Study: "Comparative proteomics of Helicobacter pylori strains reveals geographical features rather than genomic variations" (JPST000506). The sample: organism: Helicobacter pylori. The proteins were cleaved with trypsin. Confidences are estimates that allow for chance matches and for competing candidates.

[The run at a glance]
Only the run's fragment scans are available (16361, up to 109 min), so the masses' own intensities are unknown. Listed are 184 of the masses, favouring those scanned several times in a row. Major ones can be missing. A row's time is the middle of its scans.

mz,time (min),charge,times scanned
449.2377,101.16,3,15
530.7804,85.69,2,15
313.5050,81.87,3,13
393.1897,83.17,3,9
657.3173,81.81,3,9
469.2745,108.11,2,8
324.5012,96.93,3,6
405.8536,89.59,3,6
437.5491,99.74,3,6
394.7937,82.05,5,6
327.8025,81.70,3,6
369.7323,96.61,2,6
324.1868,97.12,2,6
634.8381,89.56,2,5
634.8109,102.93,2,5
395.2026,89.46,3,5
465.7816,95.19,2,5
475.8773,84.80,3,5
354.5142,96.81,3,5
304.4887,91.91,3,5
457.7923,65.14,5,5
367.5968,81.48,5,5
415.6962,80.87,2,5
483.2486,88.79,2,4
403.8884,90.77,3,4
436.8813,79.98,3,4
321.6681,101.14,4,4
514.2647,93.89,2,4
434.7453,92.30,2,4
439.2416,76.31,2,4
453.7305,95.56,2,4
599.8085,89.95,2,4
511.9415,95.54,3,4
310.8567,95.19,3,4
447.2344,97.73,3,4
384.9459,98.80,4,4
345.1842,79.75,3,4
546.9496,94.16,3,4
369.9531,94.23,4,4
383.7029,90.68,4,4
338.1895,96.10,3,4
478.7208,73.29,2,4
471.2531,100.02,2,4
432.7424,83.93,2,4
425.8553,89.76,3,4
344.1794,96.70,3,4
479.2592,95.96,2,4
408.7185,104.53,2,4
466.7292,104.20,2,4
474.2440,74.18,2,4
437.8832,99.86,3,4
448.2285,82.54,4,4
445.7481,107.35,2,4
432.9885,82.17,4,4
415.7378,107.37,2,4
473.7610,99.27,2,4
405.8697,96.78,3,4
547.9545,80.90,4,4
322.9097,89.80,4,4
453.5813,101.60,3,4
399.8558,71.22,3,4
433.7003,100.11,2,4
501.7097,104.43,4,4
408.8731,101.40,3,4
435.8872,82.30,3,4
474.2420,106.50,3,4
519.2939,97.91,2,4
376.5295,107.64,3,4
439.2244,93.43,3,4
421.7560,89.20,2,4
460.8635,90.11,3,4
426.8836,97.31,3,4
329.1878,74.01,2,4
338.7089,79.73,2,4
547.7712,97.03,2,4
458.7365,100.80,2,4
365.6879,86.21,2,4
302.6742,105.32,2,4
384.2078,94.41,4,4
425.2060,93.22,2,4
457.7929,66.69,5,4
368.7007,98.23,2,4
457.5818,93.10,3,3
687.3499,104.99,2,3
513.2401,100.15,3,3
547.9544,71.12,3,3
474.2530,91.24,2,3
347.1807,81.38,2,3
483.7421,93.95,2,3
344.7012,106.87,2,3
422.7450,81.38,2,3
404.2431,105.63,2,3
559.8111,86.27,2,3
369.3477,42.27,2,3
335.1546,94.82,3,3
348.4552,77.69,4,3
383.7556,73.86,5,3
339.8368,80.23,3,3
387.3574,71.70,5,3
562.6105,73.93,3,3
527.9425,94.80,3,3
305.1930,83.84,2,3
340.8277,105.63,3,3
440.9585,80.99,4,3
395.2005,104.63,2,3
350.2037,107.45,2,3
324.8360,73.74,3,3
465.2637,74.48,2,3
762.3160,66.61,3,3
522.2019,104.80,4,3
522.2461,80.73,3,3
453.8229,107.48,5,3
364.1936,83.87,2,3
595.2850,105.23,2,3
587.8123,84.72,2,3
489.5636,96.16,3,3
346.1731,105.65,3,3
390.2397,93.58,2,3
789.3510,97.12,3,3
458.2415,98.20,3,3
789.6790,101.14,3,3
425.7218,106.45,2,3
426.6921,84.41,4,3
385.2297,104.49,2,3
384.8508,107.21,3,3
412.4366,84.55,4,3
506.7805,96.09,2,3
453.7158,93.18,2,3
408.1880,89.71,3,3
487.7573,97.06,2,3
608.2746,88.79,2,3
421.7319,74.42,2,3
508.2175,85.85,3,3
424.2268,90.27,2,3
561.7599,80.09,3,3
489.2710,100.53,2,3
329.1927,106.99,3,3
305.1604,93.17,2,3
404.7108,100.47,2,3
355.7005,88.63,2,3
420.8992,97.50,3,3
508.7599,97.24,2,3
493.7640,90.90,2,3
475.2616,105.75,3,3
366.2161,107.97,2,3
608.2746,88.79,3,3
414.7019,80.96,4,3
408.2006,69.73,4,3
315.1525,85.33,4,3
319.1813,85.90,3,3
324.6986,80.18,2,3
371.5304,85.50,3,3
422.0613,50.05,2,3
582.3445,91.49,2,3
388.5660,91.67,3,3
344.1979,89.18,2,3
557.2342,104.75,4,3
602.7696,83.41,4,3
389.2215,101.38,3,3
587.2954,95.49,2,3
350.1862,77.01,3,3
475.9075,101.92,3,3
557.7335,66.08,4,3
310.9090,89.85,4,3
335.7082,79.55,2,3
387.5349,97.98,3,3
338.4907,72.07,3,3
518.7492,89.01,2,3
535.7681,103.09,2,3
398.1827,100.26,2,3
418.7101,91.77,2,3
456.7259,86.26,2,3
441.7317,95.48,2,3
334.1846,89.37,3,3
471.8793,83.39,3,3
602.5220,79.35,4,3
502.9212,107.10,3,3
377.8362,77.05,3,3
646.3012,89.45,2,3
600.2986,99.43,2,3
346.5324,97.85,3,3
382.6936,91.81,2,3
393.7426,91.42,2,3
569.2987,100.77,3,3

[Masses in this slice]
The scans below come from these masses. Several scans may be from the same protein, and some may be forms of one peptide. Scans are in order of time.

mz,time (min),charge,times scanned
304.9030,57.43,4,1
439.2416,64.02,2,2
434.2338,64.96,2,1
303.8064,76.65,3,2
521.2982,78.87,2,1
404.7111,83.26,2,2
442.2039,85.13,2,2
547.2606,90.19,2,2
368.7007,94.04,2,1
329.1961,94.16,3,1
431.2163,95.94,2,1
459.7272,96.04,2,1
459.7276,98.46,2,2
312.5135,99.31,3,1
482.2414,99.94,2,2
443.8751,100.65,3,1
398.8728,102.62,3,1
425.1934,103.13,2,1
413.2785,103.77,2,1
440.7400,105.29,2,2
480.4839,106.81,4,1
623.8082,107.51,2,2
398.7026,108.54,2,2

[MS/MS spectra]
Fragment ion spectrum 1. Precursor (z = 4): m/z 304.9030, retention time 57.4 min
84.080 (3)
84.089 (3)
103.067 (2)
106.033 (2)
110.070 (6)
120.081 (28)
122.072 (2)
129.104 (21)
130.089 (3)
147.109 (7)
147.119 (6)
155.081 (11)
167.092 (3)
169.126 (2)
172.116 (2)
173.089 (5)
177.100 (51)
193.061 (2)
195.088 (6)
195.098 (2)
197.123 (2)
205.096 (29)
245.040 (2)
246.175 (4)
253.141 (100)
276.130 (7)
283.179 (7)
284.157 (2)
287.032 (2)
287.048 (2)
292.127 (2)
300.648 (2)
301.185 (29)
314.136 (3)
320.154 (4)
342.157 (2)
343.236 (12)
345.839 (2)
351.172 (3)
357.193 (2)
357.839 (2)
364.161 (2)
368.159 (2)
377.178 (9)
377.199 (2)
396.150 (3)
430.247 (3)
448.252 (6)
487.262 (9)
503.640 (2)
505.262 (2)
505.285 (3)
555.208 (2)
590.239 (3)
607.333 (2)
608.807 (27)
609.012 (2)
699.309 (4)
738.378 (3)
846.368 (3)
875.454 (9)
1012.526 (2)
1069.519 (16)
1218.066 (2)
Assignment: FGHHGSNHPVK (confidence 98%)
From: Carbamoyl phosphate synthase small chain (carA, A0AAE7DVV5)
Peaks accounted for: 84.080 (imm(K-NH3)) | 110.070 (imm(H)) | 120.081 (imm(F)) | 129.104 (y1-H2O) | 177.100 (a2) | 205.096 (b2) | 292.127 (b8^3+) | 300.648 (parent-NH3^4+) | 342.157 (b3) | 343.236 (y3) | 738.378 (y7) | 875.454 (y8) | 1012.526 (y9) | 1069.519 (y10)

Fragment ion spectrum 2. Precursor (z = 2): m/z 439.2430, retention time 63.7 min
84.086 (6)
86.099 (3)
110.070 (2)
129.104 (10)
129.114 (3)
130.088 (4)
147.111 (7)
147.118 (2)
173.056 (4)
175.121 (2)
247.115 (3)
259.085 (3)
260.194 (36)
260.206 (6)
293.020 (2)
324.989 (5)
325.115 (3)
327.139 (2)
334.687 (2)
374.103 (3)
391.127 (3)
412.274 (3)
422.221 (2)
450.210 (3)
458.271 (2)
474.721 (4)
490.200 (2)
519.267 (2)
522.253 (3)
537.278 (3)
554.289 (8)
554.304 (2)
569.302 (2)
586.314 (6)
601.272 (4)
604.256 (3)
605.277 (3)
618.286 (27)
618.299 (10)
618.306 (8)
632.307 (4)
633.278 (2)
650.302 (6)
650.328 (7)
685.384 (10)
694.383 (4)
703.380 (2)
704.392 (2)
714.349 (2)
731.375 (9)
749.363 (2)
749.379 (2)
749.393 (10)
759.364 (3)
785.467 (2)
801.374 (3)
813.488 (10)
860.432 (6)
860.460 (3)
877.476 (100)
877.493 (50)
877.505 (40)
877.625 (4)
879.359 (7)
Assignment: KVQM(ox)DIK (confidence 95%)
From: Small ribosomal subunit protein uS13 (rpsM, P56020)
Peaks accounted for: 86.099 (imm(L/I)) | 130.088 (y1-NH3) | 147.111 (y1) | 260.194 (y2) | 391.127 (QM(ox)D internal) | 522.253 (y4) | 554.289 (b5-CH4SO) | 586.314 (y5-CH4SO) | 601.272 (b5-NH3) | 618.286 (b5) | 632.307 (y5-H2O) | 633.278 (y5-NH3) | 650.302 (y5) | 685.384 (y6-CH4SO) | 714.349 (b6-NH3) | 731.375 (b6) | 749.393 (y6) | 877.476 (parent)

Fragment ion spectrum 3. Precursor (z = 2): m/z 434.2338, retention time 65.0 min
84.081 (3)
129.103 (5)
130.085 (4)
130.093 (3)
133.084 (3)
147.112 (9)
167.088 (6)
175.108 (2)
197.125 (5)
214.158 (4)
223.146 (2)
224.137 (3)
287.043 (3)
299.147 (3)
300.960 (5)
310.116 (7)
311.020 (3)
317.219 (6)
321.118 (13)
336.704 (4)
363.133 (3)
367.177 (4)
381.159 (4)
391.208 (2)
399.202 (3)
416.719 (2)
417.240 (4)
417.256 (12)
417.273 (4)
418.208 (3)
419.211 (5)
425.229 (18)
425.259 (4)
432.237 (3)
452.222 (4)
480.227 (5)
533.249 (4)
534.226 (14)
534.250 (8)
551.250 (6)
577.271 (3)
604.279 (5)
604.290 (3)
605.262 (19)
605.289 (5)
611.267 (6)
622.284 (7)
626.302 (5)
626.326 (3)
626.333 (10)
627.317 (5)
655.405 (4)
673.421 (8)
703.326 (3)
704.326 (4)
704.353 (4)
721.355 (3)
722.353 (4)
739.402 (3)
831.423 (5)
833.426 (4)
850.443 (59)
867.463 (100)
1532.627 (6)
Assignment: QLH(cam)DAVK (confidence 75%)
From: Chaperonin GroEL (groEL, P42383), if the peptide is right
Peaks accounted for: 84.081 (imm(K-NH3)) | 130.085 (y1-NH3) | 147.112 (y1) | 214.158 (a2) | 224.137 (b2-H2O) | 317.219 (y3) | 418.208 (b3-H2O) | 419.211 (b3-NH3) | 425.229 (parent-H2O^2+) | 432.237 (y4) | 533.249 (b4-H2O) | 534.226 (b4-NH3) | 551.250 (b4) | 604.279 (b5-H2O) | 605.262 (b5-NH3) | 622.284 (b5) | 626.326 (y5) | 704.326 (b6-NH3) | 721.355 (b6) | 739.402 (y6) | 867.463 (parent)

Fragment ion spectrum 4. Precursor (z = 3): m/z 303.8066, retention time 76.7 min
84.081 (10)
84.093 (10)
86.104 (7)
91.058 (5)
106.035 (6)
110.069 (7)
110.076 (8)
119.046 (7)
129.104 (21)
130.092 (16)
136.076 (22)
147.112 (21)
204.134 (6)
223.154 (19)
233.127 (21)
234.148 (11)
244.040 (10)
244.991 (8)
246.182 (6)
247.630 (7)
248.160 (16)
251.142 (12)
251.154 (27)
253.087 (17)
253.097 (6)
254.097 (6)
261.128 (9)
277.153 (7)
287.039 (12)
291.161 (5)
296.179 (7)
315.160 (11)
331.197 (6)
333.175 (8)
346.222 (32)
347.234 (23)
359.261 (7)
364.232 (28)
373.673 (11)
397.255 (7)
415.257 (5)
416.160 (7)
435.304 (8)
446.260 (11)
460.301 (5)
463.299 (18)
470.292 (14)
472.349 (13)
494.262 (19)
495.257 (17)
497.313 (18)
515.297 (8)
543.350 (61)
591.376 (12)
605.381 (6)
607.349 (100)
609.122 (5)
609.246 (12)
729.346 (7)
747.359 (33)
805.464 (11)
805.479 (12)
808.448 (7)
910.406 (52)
Assignment: YDHPYSK (confidence 85%)
From: NADH-quinone oxidoreductase subunit N (nuoN, A0AAE7TRH1)
Peaks accounted for: 84.081 (imm(K-NH3)) | 110.069 (imm(H)) | 129.104 (y1-H2O) | 136.076 (imm(Y)) | 147.112 (y1) | 234.148 (y2) | 247.630 (y4^2+) | 373.673 (y6^2+) | 416.160 (b3) | 494.262 (y4)

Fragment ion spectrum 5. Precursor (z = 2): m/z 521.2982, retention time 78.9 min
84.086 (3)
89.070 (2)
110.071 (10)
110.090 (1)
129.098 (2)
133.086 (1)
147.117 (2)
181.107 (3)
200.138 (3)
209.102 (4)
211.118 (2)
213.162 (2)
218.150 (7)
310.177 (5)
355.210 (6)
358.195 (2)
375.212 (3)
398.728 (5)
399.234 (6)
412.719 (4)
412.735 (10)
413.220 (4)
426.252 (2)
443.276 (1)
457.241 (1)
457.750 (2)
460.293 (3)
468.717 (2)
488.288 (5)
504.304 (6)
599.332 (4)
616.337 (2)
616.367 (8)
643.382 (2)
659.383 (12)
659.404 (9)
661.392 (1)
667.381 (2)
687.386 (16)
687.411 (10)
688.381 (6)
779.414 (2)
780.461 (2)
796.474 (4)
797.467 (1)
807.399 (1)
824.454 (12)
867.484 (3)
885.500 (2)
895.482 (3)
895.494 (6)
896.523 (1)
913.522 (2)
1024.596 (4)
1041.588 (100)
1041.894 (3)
Assignment: RAFIQAHAK (confidence 99%)
From: DNA gyrase subunit B (gyrB, P55992)
Peaks accounted for: 110.071 (imm(H)) | 200.138 (y2-H2O) | 211.118 (b2-NH3) | 218.150 (y2) | 355.210 (y3) | 375.212 (b3) | 412.735 (b7^2+) | 426.252 (y4) | 599.332 (b5-NH3) | 616.367 (b5) | 659.404 (a6) | 667.381 (y6) | 687.386 (b6) | 824.454 (b7) | 885.500 (y8) | 895.494 (b8)

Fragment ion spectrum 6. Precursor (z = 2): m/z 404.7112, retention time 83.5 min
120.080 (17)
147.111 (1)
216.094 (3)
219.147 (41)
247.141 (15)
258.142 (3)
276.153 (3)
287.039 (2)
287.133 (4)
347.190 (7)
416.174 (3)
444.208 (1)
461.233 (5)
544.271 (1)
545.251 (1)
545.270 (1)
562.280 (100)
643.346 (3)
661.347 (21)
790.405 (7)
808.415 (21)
Assignment: FVTNAEK (confidence 99%)
From: Chaperonin GroEL (groEL, P42383)
Peaks accounted for: 120.080 (imm(F)) | 147.111 (y1) | 216.094 (TN internal) | 219.147 (a2) | 247.141 (b2) | 258.142 (y2-H2O) | 276.153 (y2) | 287.133 (TNA internal) | 347.190 (y3) | 416.174 (TNAE internal) | 444.208 (y4-NH3) | 461.233 (y4) | 544.271 (y5-H2O) | 545.251 (y5-NH3) | 562.280 (y5) | 661.347 (y6) | 808.415 (parent)

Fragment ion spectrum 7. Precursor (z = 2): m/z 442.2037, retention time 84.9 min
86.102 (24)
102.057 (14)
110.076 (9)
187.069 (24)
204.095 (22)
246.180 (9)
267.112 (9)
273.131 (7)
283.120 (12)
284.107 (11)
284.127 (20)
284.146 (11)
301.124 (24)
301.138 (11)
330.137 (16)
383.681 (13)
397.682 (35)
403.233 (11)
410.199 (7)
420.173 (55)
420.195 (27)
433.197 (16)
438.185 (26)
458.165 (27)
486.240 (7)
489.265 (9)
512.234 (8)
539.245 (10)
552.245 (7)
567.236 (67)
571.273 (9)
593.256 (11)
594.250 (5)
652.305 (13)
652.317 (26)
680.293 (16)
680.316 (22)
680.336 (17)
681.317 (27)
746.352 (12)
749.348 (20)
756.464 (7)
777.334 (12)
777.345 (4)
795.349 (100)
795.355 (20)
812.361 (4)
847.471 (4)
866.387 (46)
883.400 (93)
Assignment: HYHELNA (confidence 98%)
From: 1-acyl-sn-glycerol-3-phosphate acyltransferase (BCM300_01290, A0A238GWV6)
Peaks accounted for: 187.069 (y2-NH3) | 204.095 (y2) | 273.131 (a2) | 283.120 (b2-H2O) | 301.124 (b2) | 397.682 (b6^2+) | 410.199 (a3) | 420.173 (b3-H2O) | 433.197 (parent-H2O^2+) | 438.185 (b3) | 567.236 (b4) | 652.317 (a5) | 680.316 (b5) | 746.352 (y6) | 777.334 (b6-NH3) | 883.400 (parent)

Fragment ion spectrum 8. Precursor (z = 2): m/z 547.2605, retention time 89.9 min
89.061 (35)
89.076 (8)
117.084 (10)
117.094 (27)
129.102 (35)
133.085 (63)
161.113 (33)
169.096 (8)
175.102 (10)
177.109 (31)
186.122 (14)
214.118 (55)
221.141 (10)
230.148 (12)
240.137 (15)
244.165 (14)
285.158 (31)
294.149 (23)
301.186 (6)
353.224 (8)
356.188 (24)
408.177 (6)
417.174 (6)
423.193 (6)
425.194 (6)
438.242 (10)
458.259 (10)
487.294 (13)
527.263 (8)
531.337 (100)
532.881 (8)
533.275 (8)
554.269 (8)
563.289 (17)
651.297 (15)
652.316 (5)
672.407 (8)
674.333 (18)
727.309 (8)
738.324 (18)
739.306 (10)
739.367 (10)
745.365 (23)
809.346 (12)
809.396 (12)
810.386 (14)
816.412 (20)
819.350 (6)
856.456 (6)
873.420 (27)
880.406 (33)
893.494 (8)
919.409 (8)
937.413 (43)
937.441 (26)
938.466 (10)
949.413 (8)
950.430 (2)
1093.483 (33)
Assignment: (cam)-VGAASEVEM(ox)K (confidence 85%)
From: Chaperonin GroEL (groEL, P42383)
Peaks accounted for: 129.102 (a1) | 186.122 (a2) | 214.118 (b2) | 230.148 (y2-CH4SO) | 285.158 (b3) | 294.149 (y2) | 356.188 (b4) | 423.193 (y3) | 458.259 (y4-CH4SO) | 651.297 (y5) | 674.333 (y6-CH4SO) | 738.324 (y6) | 816.412 (y8-CH4SO) | 880.406 (y8) | 919.409 (y9-H2O) | 937.441 (y9)

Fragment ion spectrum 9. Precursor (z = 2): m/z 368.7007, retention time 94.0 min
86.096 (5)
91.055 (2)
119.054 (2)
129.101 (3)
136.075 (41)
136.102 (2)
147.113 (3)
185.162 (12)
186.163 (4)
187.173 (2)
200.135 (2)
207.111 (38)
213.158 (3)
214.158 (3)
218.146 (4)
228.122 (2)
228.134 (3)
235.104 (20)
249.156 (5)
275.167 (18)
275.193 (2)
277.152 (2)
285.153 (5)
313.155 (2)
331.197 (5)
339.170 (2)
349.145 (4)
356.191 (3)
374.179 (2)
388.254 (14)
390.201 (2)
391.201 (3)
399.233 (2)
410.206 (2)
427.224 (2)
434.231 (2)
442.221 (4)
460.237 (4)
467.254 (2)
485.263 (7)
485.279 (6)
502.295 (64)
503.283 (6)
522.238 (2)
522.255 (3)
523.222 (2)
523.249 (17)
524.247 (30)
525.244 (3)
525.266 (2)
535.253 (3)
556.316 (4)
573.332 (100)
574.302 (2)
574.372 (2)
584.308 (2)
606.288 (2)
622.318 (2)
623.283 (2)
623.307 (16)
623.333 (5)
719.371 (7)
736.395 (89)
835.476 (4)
Assignment: YANLGAK (confidence 99%)
From: ATP-dependent zinc metalloprotease FtsH (ftsH, P71408)
Peaks accounted for: 86.096 (imm(L/I)) | 129.101 (y1-H2O) | 136.075 (imm(Y)) | 147.113 (y1) | 207.111 (a2) | 218.146 (y2) | 228.134 (NL internal) | 235.104 (b2) | 275.167 (y3) | 285.153 (NLG internal) | 349.145 (b3) | 356.191 (ANLG internal) | 388.254 (y4) | 485.279 (y5-NH3) | 502.295 (y5) | 556.316 (y6-NH3) | 573.332 (y6) | 736.395 (parent)

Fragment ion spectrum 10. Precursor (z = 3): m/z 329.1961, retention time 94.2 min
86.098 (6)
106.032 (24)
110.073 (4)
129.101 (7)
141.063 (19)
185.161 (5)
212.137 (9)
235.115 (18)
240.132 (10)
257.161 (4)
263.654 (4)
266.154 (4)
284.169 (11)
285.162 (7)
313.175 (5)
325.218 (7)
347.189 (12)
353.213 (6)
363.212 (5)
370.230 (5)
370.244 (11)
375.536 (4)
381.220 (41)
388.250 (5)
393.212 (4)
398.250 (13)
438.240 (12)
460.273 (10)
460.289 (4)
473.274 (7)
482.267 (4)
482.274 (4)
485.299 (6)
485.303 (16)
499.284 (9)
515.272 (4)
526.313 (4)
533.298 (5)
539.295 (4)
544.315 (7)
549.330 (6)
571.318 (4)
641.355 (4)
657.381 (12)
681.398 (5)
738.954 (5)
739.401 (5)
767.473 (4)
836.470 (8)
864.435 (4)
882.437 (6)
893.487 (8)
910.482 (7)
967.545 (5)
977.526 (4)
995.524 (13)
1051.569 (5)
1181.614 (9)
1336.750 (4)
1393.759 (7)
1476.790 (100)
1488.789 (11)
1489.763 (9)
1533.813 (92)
Assignment: (cam)-RAIQIAEK (confidence 25%)
From: 4-hydroxy-3-methylbut-2-enyl diphosphate reductase (ispH, P65185), if the peptide is right
Peaks accounted for: 86.098 (imm(L/I)) | 129.101 (y1-H2O) | 263.654 (b4^2+) | 285.162 (b2) | 347.189 (y3) | 381.220 (b3-NH3) | 398.250 (b3) | 460.273 (y4) | 526.313 (b4) | 571.318 (y5-NH3)

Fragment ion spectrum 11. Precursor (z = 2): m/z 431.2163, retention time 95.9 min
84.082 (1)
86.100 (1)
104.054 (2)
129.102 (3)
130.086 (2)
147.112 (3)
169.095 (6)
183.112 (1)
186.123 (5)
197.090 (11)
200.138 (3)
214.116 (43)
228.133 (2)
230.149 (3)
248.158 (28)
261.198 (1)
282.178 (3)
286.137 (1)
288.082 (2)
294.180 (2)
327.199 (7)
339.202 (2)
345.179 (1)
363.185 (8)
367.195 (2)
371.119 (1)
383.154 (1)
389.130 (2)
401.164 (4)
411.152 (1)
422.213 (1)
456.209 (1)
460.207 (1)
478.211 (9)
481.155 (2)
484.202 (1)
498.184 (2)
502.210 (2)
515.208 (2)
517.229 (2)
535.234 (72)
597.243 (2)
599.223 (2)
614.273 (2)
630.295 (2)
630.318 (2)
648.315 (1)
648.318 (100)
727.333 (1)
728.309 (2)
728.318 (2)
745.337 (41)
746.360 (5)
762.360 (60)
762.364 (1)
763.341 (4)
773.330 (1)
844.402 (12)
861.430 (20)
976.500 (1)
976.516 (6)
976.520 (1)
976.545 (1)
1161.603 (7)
Assignment: VNLGDDTK (confidence 99%)
From: Polyisoprenoid-binding protein (BB451_01510, A0A0S1XMA8)
Peaks accounted for: 129.102 (y1-H2O) | 130.086 (y1-NH3) | 147.112 (y1) | 186.123 (a2) | 197.090 (b2-NH3) | 200.138 (NL-CO internal) | 214.116 (b2) | 228.133 (NL internal) | 230.149 (y2-H2O) | 248.158 (y2) | 286.137 (LGD internal) | 288.082 (GDD internal) | 327.199 (b3) | 345.179 (y3-H2O) | 363.185 (y3) | 367.195 (b4-NH3) | 389.130 (GDDT internal) | 401.164 (LGDD internal) | 422.213 (parent-H2O^2+) | 460.207 (y4-H2O) | 478.211 (y4) | 517.229 (y5-H2O) | 535.234 (y5) | 597.243 (b6-NH3) | 614.273 (b6) | 630.295 (y6-H2O) | 648.318 (y6) | 745.337 (y7-NH3) | 762.364 (y7) | 861.430 (parent)

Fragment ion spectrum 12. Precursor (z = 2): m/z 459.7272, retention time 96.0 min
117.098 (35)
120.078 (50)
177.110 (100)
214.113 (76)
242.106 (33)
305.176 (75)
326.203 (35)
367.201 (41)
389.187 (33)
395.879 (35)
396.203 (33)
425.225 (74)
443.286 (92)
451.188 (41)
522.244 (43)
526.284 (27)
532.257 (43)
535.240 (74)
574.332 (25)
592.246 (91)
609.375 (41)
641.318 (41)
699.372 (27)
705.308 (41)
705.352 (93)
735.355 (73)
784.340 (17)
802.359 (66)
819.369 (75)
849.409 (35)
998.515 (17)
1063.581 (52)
Assignment: VNLGDDTK(cam) (confidence 25%); else VNLGD(cam)DTK (confidence 15%); else VNLGDD(cam)TK (confidence 15%); else (cam)-VNLGDDTK (confidence 5%)
The site of the modification is ambiguous.
From: Polyisoprenoid-binding protein (BB451_01510, A0A0S1XMA8), if the peptide is right
Fragments explained for the first candidate: 214.113 (b2) | 305.176 (y2) | 592.246 (y5) | 819.369 (y7)

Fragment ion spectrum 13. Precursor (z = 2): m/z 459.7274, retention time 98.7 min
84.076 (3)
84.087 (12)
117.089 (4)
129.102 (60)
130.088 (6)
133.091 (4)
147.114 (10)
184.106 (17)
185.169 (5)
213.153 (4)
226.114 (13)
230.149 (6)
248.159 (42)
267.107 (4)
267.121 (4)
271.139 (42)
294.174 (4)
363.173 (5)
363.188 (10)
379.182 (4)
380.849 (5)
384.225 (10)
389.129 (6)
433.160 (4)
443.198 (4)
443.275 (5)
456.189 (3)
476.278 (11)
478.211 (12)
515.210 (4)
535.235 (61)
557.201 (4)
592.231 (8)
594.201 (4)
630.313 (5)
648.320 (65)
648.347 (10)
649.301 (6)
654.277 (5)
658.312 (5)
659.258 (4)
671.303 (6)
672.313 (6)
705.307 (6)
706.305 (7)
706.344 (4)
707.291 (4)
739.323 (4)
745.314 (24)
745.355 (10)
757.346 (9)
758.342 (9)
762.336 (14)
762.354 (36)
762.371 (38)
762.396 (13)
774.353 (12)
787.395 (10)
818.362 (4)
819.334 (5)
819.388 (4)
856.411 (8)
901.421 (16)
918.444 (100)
Relative to scan 11, this peptide measures about 57.02 Da heavier. Shared peaks include scan 11's y1, y2, y3, y4, y5, y6 and y7. Moved by the same mass: scan 11's b2 to 271.139, b3 to 384.225, b6 to 671.303.
Assignment: (cam)-VNLGDDTK (confidence 70%)
From: Polyisoprenoid-binding protein (BB451_01510, A0A0S1XMA8), if the peptide is right
Peaks accounted for: 129.102 (a1) | 130.088 (y1-NH3) | 147.114 (y1) | 230.149 (y2-H2O) | 248.159 (y2) | 271.139 (b2) | 363.188 (y3) | 384.225 (b3) | 389.129 (GDDT internal) | 478.211 (y4) | 535.235 (y5) | 630.313 (y6-H2O) | 648.320 (y6) | 654.277 (b6-NH3) | 671.303 (b6) | 762.371 (y7)

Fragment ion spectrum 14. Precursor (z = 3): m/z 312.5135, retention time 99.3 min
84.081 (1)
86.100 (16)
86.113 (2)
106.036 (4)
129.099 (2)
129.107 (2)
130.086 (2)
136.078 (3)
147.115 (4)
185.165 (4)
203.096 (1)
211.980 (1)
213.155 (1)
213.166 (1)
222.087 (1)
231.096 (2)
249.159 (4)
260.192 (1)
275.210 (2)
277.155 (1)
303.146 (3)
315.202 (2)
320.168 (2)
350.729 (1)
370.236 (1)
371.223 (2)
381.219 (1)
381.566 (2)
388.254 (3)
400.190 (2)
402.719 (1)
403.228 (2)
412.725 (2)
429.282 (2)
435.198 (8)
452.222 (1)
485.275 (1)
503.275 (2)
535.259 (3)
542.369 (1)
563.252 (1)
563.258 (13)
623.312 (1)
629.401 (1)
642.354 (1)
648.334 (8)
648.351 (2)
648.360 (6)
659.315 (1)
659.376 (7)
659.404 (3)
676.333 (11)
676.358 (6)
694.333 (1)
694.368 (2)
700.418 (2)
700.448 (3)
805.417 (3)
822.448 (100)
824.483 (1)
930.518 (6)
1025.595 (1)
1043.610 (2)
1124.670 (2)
Assignment: LYRDQLK (confidence 99%)
From: SurA protein (F7218_06680, A0A7K1P1R7)
Peaks accounted for: 84.081 (imm(K-NH3)) | 130.086 (y1-NH3) | 136.078 (imm(Y)) | 147.115 (y1) | 249.159 (a2) | 260.192 (y2) | 277.155 (b2) | 320.168 (YR internal) | 371.223 (y3-NH3) | 388.254 (y3) | 400.190 (RDQ internal) | 402.719 (y6-H2O^2+) | 435.198 (YRD internal) | 485.275 (y4-H2O) | 503.275 (y4) | 563.252 (YRDQ internal) | 642.354 (y5-NH3) | 659.315 (b5-NH3) | 659.376 (y5) | 676.333 (b5) | 805.417 (y6-NH3) | 822.448 (y6)

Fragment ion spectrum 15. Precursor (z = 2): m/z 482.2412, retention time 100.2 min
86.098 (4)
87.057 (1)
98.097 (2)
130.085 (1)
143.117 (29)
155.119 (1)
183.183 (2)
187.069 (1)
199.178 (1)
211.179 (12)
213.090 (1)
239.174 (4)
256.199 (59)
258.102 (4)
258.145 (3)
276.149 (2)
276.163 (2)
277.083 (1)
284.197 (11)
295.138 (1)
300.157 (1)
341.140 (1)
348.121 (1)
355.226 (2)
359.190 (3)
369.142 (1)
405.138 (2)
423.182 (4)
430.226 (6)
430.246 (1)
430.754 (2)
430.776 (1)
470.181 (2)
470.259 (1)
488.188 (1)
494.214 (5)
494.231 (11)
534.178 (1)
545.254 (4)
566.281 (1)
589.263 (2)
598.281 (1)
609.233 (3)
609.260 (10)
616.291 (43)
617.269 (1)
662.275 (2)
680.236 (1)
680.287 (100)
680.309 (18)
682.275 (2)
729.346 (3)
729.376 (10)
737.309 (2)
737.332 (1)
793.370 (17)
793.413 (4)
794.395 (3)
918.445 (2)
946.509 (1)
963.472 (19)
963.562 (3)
Assignment: no peptide assigned

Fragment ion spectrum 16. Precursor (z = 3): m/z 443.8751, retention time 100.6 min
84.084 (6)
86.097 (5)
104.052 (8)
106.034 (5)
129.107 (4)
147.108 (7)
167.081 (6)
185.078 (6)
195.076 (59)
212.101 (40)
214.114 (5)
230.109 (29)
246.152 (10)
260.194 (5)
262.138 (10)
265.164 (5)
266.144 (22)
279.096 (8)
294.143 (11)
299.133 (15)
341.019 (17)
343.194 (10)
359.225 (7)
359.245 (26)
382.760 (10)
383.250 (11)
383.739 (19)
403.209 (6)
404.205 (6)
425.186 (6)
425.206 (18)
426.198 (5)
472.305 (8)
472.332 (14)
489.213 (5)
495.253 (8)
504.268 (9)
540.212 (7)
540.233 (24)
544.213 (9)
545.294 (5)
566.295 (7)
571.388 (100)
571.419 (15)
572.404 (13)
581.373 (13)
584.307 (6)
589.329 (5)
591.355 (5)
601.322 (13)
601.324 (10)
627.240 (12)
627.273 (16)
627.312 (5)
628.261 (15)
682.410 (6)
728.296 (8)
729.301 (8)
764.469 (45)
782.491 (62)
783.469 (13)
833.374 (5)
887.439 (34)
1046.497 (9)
Assignment: TQIASTTSDYDK (confidence 90%)
From: Chaperonin GroEL (groEL, P42383)
Peaks accounted for: 86.097 (imm(L/I)) | 212.101 (b2-H2O) | 262.138 (y2) | 343.194 (b3) | 425.206 (y3) | 540.233 (y4) | 584.307 (b6-H2O) | 627.273 (y5) | 728.296 (y6)

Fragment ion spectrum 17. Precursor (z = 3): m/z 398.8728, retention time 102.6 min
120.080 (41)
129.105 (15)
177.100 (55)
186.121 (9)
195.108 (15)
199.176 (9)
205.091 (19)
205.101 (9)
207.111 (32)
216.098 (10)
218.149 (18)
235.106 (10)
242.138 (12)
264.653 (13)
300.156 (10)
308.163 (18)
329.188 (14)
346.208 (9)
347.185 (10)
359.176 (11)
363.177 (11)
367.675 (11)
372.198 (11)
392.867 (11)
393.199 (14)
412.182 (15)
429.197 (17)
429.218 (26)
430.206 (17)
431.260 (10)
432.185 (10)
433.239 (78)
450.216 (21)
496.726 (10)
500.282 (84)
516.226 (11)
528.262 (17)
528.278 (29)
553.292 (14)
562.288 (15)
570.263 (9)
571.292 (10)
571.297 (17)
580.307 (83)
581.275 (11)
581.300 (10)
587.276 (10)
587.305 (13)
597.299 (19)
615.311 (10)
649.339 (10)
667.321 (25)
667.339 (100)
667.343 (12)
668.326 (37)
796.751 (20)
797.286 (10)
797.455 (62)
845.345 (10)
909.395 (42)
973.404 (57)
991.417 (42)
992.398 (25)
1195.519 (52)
Assignment: GKNEVSFSQAK (confidence 99%)
From: SurA protein (F7218_06680, A0A7K1P1R7)
Peaks accounted for: 120.080 (imm(F)) | 186.121 (b2) | 218.149 (y2) | 346.208 (y3) | 392.867 (parent-H2O^3+) | 393.199 (parent-NH3^3+) | 412.182 (b4-NH3) | 433.239 (y4) | 500.282 (a5) | 528.278 (b5) | 580.307 (y5) | 597.299 (b6-H2O) | 615.311 (b6) | 667.339 (y6)

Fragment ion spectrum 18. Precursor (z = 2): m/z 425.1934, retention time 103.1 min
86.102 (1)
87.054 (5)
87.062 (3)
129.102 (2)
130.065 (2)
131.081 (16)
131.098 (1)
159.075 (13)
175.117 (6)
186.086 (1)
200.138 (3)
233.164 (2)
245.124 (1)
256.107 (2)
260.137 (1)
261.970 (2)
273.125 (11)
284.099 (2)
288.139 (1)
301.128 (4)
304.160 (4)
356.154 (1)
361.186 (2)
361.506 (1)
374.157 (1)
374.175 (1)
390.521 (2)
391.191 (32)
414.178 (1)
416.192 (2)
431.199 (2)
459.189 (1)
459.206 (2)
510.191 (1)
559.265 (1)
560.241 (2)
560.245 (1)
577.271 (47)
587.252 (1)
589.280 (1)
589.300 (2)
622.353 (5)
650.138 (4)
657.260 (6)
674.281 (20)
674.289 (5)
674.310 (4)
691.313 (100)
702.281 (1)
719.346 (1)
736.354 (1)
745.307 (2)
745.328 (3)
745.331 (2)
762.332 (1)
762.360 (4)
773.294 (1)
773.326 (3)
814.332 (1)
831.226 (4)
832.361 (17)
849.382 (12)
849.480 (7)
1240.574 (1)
Assignment: SANWSER (confidence 99%)
From: NADH-quinone oxidoreductase (DD751_06400, A0A439BFQ4)
Peaks accounted for: 87.054 (imm(N)) | 131.081 (a2) | 159.075 (b2) | 175.117 (y1) | 186.086 (AN internal) | 245.124 (a3) | 301.128 (NW internal) | 304.160 (y2) | 391.191 (y3) | 416.192 (parent-H2O^2+) | 431.199 (a4) | 459.206 (b4) | 559.265 (y4-H2O) | 560.245 (y4-NH3) | 577.271 (y4) | 657.260 (b6-H2O) | 674.289 (y5-NH3) | 691.313 (y5) | 745.328 (y6-NH3) | 762.360 (y6) | 849.382 (parent)

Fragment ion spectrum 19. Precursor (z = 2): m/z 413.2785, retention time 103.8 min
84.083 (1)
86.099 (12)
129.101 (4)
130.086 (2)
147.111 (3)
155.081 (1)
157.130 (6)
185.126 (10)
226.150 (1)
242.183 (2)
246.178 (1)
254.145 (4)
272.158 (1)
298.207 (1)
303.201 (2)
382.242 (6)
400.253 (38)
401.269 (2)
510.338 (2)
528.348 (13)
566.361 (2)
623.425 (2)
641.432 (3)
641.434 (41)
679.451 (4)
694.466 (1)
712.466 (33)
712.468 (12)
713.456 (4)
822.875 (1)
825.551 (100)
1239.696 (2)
Assignment: IALKPGVK (confidence 99%)
From: Uncharacterized protein (BB451_03695, A0A0B2EXK0)
Peaks accounted for: 86.099 (imm(L/I)) | 129.101 (y1-H2O) | 130.086 (y1-NH3) | 147.111 (y1) | 155.081 (PG internal) | 157.130 (a2) | 185.126 (b2) | 242.183 (LK internal) | 246.178 (y2) | 298.207 (b3) | 303.201 (y3) | 382.242 (y4-H2O) | 400.253 (y4) | 528.348 (y5) | 641.434 (y6) | 679.451 (b7) | 712.468 (y7) | 825.551 (parent)

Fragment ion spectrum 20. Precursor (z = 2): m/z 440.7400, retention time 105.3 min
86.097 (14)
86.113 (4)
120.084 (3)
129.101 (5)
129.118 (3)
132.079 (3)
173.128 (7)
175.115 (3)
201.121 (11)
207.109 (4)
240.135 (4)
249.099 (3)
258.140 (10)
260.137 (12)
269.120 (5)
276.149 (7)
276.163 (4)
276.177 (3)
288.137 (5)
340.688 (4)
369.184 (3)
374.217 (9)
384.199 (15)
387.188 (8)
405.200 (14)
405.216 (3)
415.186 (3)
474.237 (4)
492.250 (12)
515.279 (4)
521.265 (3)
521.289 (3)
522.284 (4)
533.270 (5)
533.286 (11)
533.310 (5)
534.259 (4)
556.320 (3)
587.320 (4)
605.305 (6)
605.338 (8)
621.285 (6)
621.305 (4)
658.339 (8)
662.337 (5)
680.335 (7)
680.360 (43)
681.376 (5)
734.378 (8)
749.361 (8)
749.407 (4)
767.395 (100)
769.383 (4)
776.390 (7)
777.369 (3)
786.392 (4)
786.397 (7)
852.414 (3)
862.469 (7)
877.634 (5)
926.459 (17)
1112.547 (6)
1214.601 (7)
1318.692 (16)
Assignment: ISFKEEK (confidence 95%)
From: DNA gyrase subunit B (gyrB, P55992)
Peaks accounted for: 86.097 (imm(L/I)) | 129.101 (y1-H2O) | 173.128 (a2) | 201.121 (b2) | 258.140 (y2-H2O) | 340.688 (y5^2+) | 384.199 (y6^2+) | 387.188 (y3-H2O) | 405.200 (y3) | 405.216 (FKE internal) | 515.279 (y4-H2O) | 533.286 (y4) | 534.259 (FKEE internal) | 587.320 (b5-H2O) | 605.338 (b5) | 680.360 (y5) | 734.378 (b6) | 767.395 (y6)

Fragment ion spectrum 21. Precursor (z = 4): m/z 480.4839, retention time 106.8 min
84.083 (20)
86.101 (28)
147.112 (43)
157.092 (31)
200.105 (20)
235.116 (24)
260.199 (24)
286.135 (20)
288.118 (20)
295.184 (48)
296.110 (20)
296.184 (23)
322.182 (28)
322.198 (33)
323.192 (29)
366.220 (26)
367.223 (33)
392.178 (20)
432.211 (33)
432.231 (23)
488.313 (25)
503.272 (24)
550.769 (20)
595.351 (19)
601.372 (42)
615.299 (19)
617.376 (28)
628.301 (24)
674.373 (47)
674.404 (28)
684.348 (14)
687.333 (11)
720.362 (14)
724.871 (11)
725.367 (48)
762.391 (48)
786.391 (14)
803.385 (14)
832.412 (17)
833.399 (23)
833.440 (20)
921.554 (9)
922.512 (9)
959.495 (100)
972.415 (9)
Assignment: none found

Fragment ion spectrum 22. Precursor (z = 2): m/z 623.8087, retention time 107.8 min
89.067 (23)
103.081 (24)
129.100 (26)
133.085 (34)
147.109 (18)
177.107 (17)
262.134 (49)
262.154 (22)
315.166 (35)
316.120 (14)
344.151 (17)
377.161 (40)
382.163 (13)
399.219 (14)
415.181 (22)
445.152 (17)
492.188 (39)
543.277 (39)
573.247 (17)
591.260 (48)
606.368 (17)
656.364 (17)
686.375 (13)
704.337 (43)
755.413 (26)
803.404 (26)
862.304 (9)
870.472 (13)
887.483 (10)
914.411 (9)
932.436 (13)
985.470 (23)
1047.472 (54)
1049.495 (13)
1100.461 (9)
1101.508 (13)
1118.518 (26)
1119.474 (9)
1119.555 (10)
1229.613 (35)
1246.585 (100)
Assignment: KADEVIVDDDK (confidence 99%)
From: Peptide methionine sulfoxide reductase MsrA/MsrB (msrAB, O25011)
Peaks accounted for: 129.100 (y1-H2O) | 147.109 (y1) | 262.134 (y2) | 315.166 (b3) | 377.161 (y3) | 415.181 (ADEV internal) | 445.152 (VDDD internal) | 492.188 (y4) | 543.277 (b5) | 573.247 (y5-H2O) | 591.260 (y5) | 656.364 (b6) | 704.337 (y6) | 755.413 (b7) | 803.404 (y7) | 870.472 (b8) | 932.436 (y8) | 985.470 (b9) | 1047.472 (y9) | 1101.508 (y10-NH3) | 1118.518 (y10)

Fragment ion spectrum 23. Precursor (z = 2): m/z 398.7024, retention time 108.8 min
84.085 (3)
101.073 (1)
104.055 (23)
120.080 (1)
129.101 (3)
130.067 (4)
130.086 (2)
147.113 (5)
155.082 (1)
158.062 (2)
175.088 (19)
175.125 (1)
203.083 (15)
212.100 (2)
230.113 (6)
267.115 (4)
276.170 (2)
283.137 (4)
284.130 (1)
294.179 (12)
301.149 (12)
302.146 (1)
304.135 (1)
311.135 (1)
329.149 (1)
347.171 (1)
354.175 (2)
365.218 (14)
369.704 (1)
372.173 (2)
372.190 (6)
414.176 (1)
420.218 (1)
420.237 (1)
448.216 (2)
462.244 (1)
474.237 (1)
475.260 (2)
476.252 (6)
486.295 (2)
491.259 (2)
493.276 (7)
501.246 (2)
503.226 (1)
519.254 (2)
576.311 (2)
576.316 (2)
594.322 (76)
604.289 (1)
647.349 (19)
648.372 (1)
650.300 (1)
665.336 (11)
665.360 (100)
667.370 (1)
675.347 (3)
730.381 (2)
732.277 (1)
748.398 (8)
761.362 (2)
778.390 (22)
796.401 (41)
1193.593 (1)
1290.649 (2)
Assignment: MATQAFK (confidence 99%)
From: a variant or close relative of Beta-lactamase (hcpD, A5JG29)
Peaks accounted for: 104.055 (imm(M)) | 120.080 (imm(F)) | 129.101 (y1-H2O) | 130.086 (y1-NH3) | 147.113 (y1) | 175.088 (a2) | 203.083 (b2) | 212.100 (TQ-H2O internal) | 230.113 (TQ internal) | 276.170 (y2-H2O) | 283.137 (ATQ-H2O internal) | 294.179 (y2) | 301.149 (ATQ internal) | 304.135 (b3) | 347.171 (QAF internal) | 365.218 (y3) | 372.190 (ATQA internal) | 414.176 (b4-H2O) | 448.216 (TQAF internal) | 476.252 (y4-NH3) | 493.276 (y4) | 503.226 (b5) | 576.316 (y5-H2O) | 594.322 (y5) | 647.349 (y6-H2O) | 650.300 (b6) | 665.360 (y6) | 796.401 (parent)

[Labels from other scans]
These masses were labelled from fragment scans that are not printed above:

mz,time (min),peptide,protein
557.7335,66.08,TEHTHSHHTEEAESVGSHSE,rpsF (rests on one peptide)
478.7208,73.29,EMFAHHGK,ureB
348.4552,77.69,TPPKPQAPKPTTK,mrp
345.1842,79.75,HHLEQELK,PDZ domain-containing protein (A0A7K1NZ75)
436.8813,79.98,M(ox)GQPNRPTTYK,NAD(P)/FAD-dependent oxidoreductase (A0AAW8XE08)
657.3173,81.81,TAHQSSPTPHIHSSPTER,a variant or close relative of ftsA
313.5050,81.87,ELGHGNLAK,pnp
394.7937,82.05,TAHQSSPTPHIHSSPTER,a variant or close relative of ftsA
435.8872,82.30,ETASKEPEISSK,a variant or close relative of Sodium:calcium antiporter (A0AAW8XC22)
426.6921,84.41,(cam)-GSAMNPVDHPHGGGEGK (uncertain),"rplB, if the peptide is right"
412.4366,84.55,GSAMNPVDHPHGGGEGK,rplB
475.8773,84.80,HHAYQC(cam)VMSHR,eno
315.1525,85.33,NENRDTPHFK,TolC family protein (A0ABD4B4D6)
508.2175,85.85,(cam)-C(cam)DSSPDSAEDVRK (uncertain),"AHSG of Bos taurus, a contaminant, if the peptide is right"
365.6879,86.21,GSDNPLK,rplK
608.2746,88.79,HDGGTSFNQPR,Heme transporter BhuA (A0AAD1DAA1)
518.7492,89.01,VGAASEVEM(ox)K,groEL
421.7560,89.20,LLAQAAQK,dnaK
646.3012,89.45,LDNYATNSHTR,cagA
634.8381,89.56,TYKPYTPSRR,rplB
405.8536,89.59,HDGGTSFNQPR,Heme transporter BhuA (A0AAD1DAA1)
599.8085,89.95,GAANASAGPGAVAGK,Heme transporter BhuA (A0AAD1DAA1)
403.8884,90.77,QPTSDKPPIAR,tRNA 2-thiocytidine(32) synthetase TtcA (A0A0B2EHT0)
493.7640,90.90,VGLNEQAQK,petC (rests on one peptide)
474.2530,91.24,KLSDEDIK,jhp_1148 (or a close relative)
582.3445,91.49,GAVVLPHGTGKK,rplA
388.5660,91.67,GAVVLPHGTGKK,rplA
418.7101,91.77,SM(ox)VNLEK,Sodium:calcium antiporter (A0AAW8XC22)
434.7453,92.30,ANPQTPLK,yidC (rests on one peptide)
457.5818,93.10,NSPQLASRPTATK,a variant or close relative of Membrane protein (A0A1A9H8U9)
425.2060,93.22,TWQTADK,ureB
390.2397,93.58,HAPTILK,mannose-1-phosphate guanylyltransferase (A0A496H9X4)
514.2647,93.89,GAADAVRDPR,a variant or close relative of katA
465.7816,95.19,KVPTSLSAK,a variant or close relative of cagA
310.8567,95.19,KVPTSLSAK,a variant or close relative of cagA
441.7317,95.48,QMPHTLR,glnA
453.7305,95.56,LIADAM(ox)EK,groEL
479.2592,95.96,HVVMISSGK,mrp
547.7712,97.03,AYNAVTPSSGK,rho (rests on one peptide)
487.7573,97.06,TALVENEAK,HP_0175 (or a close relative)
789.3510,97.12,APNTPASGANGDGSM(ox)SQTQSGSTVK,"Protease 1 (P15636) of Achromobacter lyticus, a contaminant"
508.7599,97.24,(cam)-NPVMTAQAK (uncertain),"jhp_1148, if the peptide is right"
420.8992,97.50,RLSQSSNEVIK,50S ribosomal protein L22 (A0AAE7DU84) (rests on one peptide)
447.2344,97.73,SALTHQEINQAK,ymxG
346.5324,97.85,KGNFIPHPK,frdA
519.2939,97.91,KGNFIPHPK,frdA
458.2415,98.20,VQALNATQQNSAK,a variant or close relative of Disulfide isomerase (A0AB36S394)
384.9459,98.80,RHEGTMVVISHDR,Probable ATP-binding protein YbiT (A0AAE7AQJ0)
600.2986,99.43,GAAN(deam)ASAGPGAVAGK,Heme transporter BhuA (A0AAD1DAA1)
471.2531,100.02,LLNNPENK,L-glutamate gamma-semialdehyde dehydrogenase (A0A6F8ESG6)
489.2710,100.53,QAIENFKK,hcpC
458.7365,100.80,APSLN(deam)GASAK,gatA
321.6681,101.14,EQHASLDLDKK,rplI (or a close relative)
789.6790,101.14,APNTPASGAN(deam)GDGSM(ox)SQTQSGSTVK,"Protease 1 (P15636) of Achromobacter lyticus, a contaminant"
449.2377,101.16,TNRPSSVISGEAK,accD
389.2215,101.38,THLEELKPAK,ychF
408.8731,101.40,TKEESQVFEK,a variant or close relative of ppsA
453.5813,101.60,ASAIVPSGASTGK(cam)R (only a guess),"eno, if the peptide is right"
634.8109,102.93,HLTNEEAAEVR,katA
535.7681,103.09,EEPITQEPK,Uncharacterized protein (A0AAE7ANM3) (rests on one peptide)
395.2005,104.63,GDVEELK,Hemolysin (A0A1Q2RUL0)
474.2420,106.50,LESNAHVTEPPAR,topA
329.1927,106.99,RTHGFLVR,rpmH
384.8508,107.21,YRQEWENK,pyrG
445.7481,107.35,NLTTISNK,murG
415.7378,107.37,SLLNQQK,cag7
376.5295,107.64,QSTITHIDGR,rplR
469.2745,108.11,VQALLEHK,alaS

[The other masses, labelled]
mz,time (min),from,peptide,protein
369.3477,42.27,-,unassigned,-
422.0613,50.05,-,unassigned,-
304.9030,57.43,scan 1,FGHHGSNHPVK,carA
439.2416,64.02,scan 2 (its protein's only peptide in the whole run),KVQM(ox)DIK,rpsM (rests on one peptide)
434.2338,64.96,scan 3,QLH(cam)DAVK (uncertain),"groEL, if the peptide is right"
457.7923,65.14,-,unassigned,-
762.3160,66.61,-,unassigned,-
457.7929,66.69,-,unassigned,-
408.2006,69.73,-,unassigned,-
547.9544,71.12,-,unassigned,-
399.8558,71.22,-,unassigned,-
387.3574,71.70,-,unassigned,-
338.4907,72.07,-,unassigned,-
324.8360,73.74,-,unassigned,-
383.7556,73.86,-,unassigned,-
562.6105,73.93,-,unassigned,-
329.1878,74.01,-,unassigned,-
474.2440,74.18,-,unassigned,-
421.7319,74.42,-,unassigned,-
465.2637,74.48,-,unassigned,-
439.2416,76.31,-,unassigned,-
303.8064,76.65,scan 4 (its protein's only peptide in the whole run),YDHPYSK,nuoN (rests on one peptide)
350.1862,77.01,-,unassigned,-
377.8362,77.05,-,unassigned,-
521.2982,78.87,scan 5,RAFIQAHAK,gyrB
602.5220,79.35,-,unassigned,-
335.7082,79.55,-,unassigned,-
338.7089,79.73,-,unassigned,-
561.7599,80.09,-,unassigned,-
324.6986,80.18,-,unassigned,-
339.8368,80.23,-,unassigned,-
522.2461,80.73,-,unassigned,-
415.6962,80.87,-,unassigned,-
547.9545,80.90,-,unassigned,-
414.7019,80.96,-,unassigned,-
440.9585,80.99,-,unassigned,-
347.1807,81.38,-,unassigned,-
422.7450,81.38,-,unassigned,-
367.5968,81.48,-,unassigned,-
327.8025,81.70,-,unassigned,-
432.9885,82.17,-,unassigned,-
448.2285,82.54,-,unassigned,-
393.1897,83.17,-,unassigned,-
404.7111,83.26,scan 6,FVTNAEK,groEL
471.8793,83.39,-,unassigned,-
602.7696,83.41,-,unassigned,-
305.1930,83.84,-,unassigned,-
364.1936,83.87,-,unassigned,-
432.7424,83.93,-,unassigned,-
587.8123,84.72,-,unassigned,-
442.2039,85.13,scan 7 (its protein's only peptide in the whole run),HYHELNA,1-acyl-sn-glycerol-3-phosphate acyltransferase (A0A238GWV6) (rests on one peptide)
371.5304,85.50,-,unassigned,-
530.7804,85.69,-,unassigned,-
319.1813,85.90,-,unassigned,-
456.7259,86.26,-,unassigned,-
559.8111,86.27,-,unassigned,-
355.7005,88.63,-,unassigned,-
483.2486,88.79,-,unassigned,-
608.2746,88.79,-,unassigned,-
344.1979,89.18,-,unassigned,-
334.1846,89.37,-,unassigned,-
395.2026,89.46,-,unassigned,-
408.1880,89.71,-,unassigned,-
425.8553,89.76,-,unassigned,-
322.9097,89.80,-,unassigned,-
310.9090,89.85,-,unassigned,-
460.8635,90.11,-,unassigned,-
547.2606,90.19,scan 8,(cam)-VGAASEVEM(ox)K,groEL
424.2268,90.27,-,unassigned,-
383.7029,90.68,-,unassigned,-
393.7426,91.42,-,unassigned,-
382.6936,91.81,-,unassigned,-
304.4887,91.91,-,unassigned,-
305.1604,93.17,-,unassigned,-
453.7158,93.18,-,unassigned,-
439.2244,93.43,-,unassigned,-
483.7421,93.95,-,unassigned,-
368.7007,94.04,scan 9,YANLGAK,ftsH
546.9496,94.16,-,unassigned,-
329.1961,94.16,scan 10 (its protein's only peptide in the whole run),(cam)-RAIQIAEK (only a guess),"ispH, if the peptide is right (rests on one peptide)"
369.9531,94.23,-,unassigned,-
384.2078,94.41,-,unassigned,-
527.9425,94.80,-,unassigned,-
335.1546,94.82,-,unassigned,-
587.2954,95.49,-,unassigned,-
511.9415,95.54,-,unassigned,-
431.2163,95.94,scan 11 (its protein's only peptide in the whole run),VNLGDDTK,Polyisoprenoid-binding protein (A0A0S1XMA8) (rests on one peptide)
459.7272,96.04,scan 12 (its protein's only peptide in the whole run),VNLGDDTK(cam) (only a guess),"Polyisoprenoid-binding protein (A0A0S1XMA8), if the peptide is right (rests on one peptide)"
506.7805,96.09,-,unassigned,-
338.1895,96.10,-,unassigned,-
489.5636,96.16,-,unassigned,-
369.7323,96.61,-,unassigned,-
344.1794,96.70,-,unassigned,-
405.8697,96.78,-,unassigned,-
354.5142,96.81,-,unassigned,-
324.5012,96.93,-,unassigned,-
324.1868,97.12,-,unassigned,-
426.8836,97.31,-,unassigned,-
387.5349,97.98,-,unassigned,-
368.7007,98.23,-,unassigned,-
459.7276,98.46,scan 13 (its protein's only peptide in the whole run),(cam)-VNLGDDTK (uncertain),"Polyisoprenoid-binding protein (A0A0S1XMA8), if the peptide is right (rests on one peptide)"
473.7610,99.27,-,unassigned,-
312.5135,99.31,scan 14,LYRDQLK,SurA protein (A0A7K1P1R7)
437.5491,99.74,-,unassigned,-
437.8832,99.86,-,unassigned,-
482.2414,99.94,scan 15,unassigned,-
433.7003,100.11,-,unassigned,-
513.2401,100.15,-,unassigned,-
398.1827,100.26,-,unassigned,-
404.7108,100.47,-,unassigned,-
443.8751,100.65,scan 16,TQIASTTSDYDK,groEL
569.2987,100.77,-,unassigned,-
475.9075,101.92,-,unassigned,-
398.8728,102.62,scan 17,GKNEVSFSQAK,SurA protein (A0A7K1P1R7)
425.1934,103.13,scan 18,SANWSER,NADH-quinone oxidoreductase (A0A439BFQ4)
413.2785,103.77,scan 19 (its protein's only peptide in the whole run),IALKPGVK,Uncharacterized protein (A0A0B2EXK0) (rests on one peptide)
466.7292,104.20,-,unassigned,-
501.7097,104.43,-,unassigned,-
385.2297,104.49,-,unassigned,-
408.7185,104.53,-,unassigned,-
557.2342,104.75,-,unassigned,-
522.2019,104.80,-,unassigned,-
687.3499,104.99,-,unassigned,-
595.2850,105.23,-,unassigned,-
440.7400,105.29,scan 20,ISFKEEK,gyrB
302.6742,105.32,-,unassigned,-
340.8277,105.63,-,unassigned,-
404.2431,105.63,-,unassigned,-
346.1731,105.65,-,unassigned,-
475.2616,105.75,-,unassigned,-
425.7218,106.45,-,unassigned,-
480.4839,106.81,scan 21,unassigned,-
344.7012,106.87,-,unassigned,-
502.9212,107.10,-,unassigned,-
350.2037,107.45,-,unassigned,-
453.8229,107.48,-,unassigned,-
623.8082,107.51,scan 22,KADEVIVDDDK,msrAB
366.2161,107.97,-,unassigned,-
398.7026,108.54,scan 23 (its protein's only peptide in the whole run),MATQAFK,a variant or close relative of hcpD (rests on one peptide)

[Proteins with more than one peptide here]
- Scans 5 and 20: 2 peptides of DNA gyrase subunit B (gyrB, P55992). These scans cover residues 203-209 and 758-766 of its 773 residues.
- Scans 6, 8 and 16: 3 peptides of Chaperonin GroEL (groEL, P42383). These scans cover residues 203-209, 350-361 and 380-389 of its 546 residues. Scan 3 may belong here too.
- Scans 14 and 17: 2 peptides of SurA protein (F7218_06680, A0A7K1P1R7). These scans cover residues 238-244 and 362-372 of its 406 residues.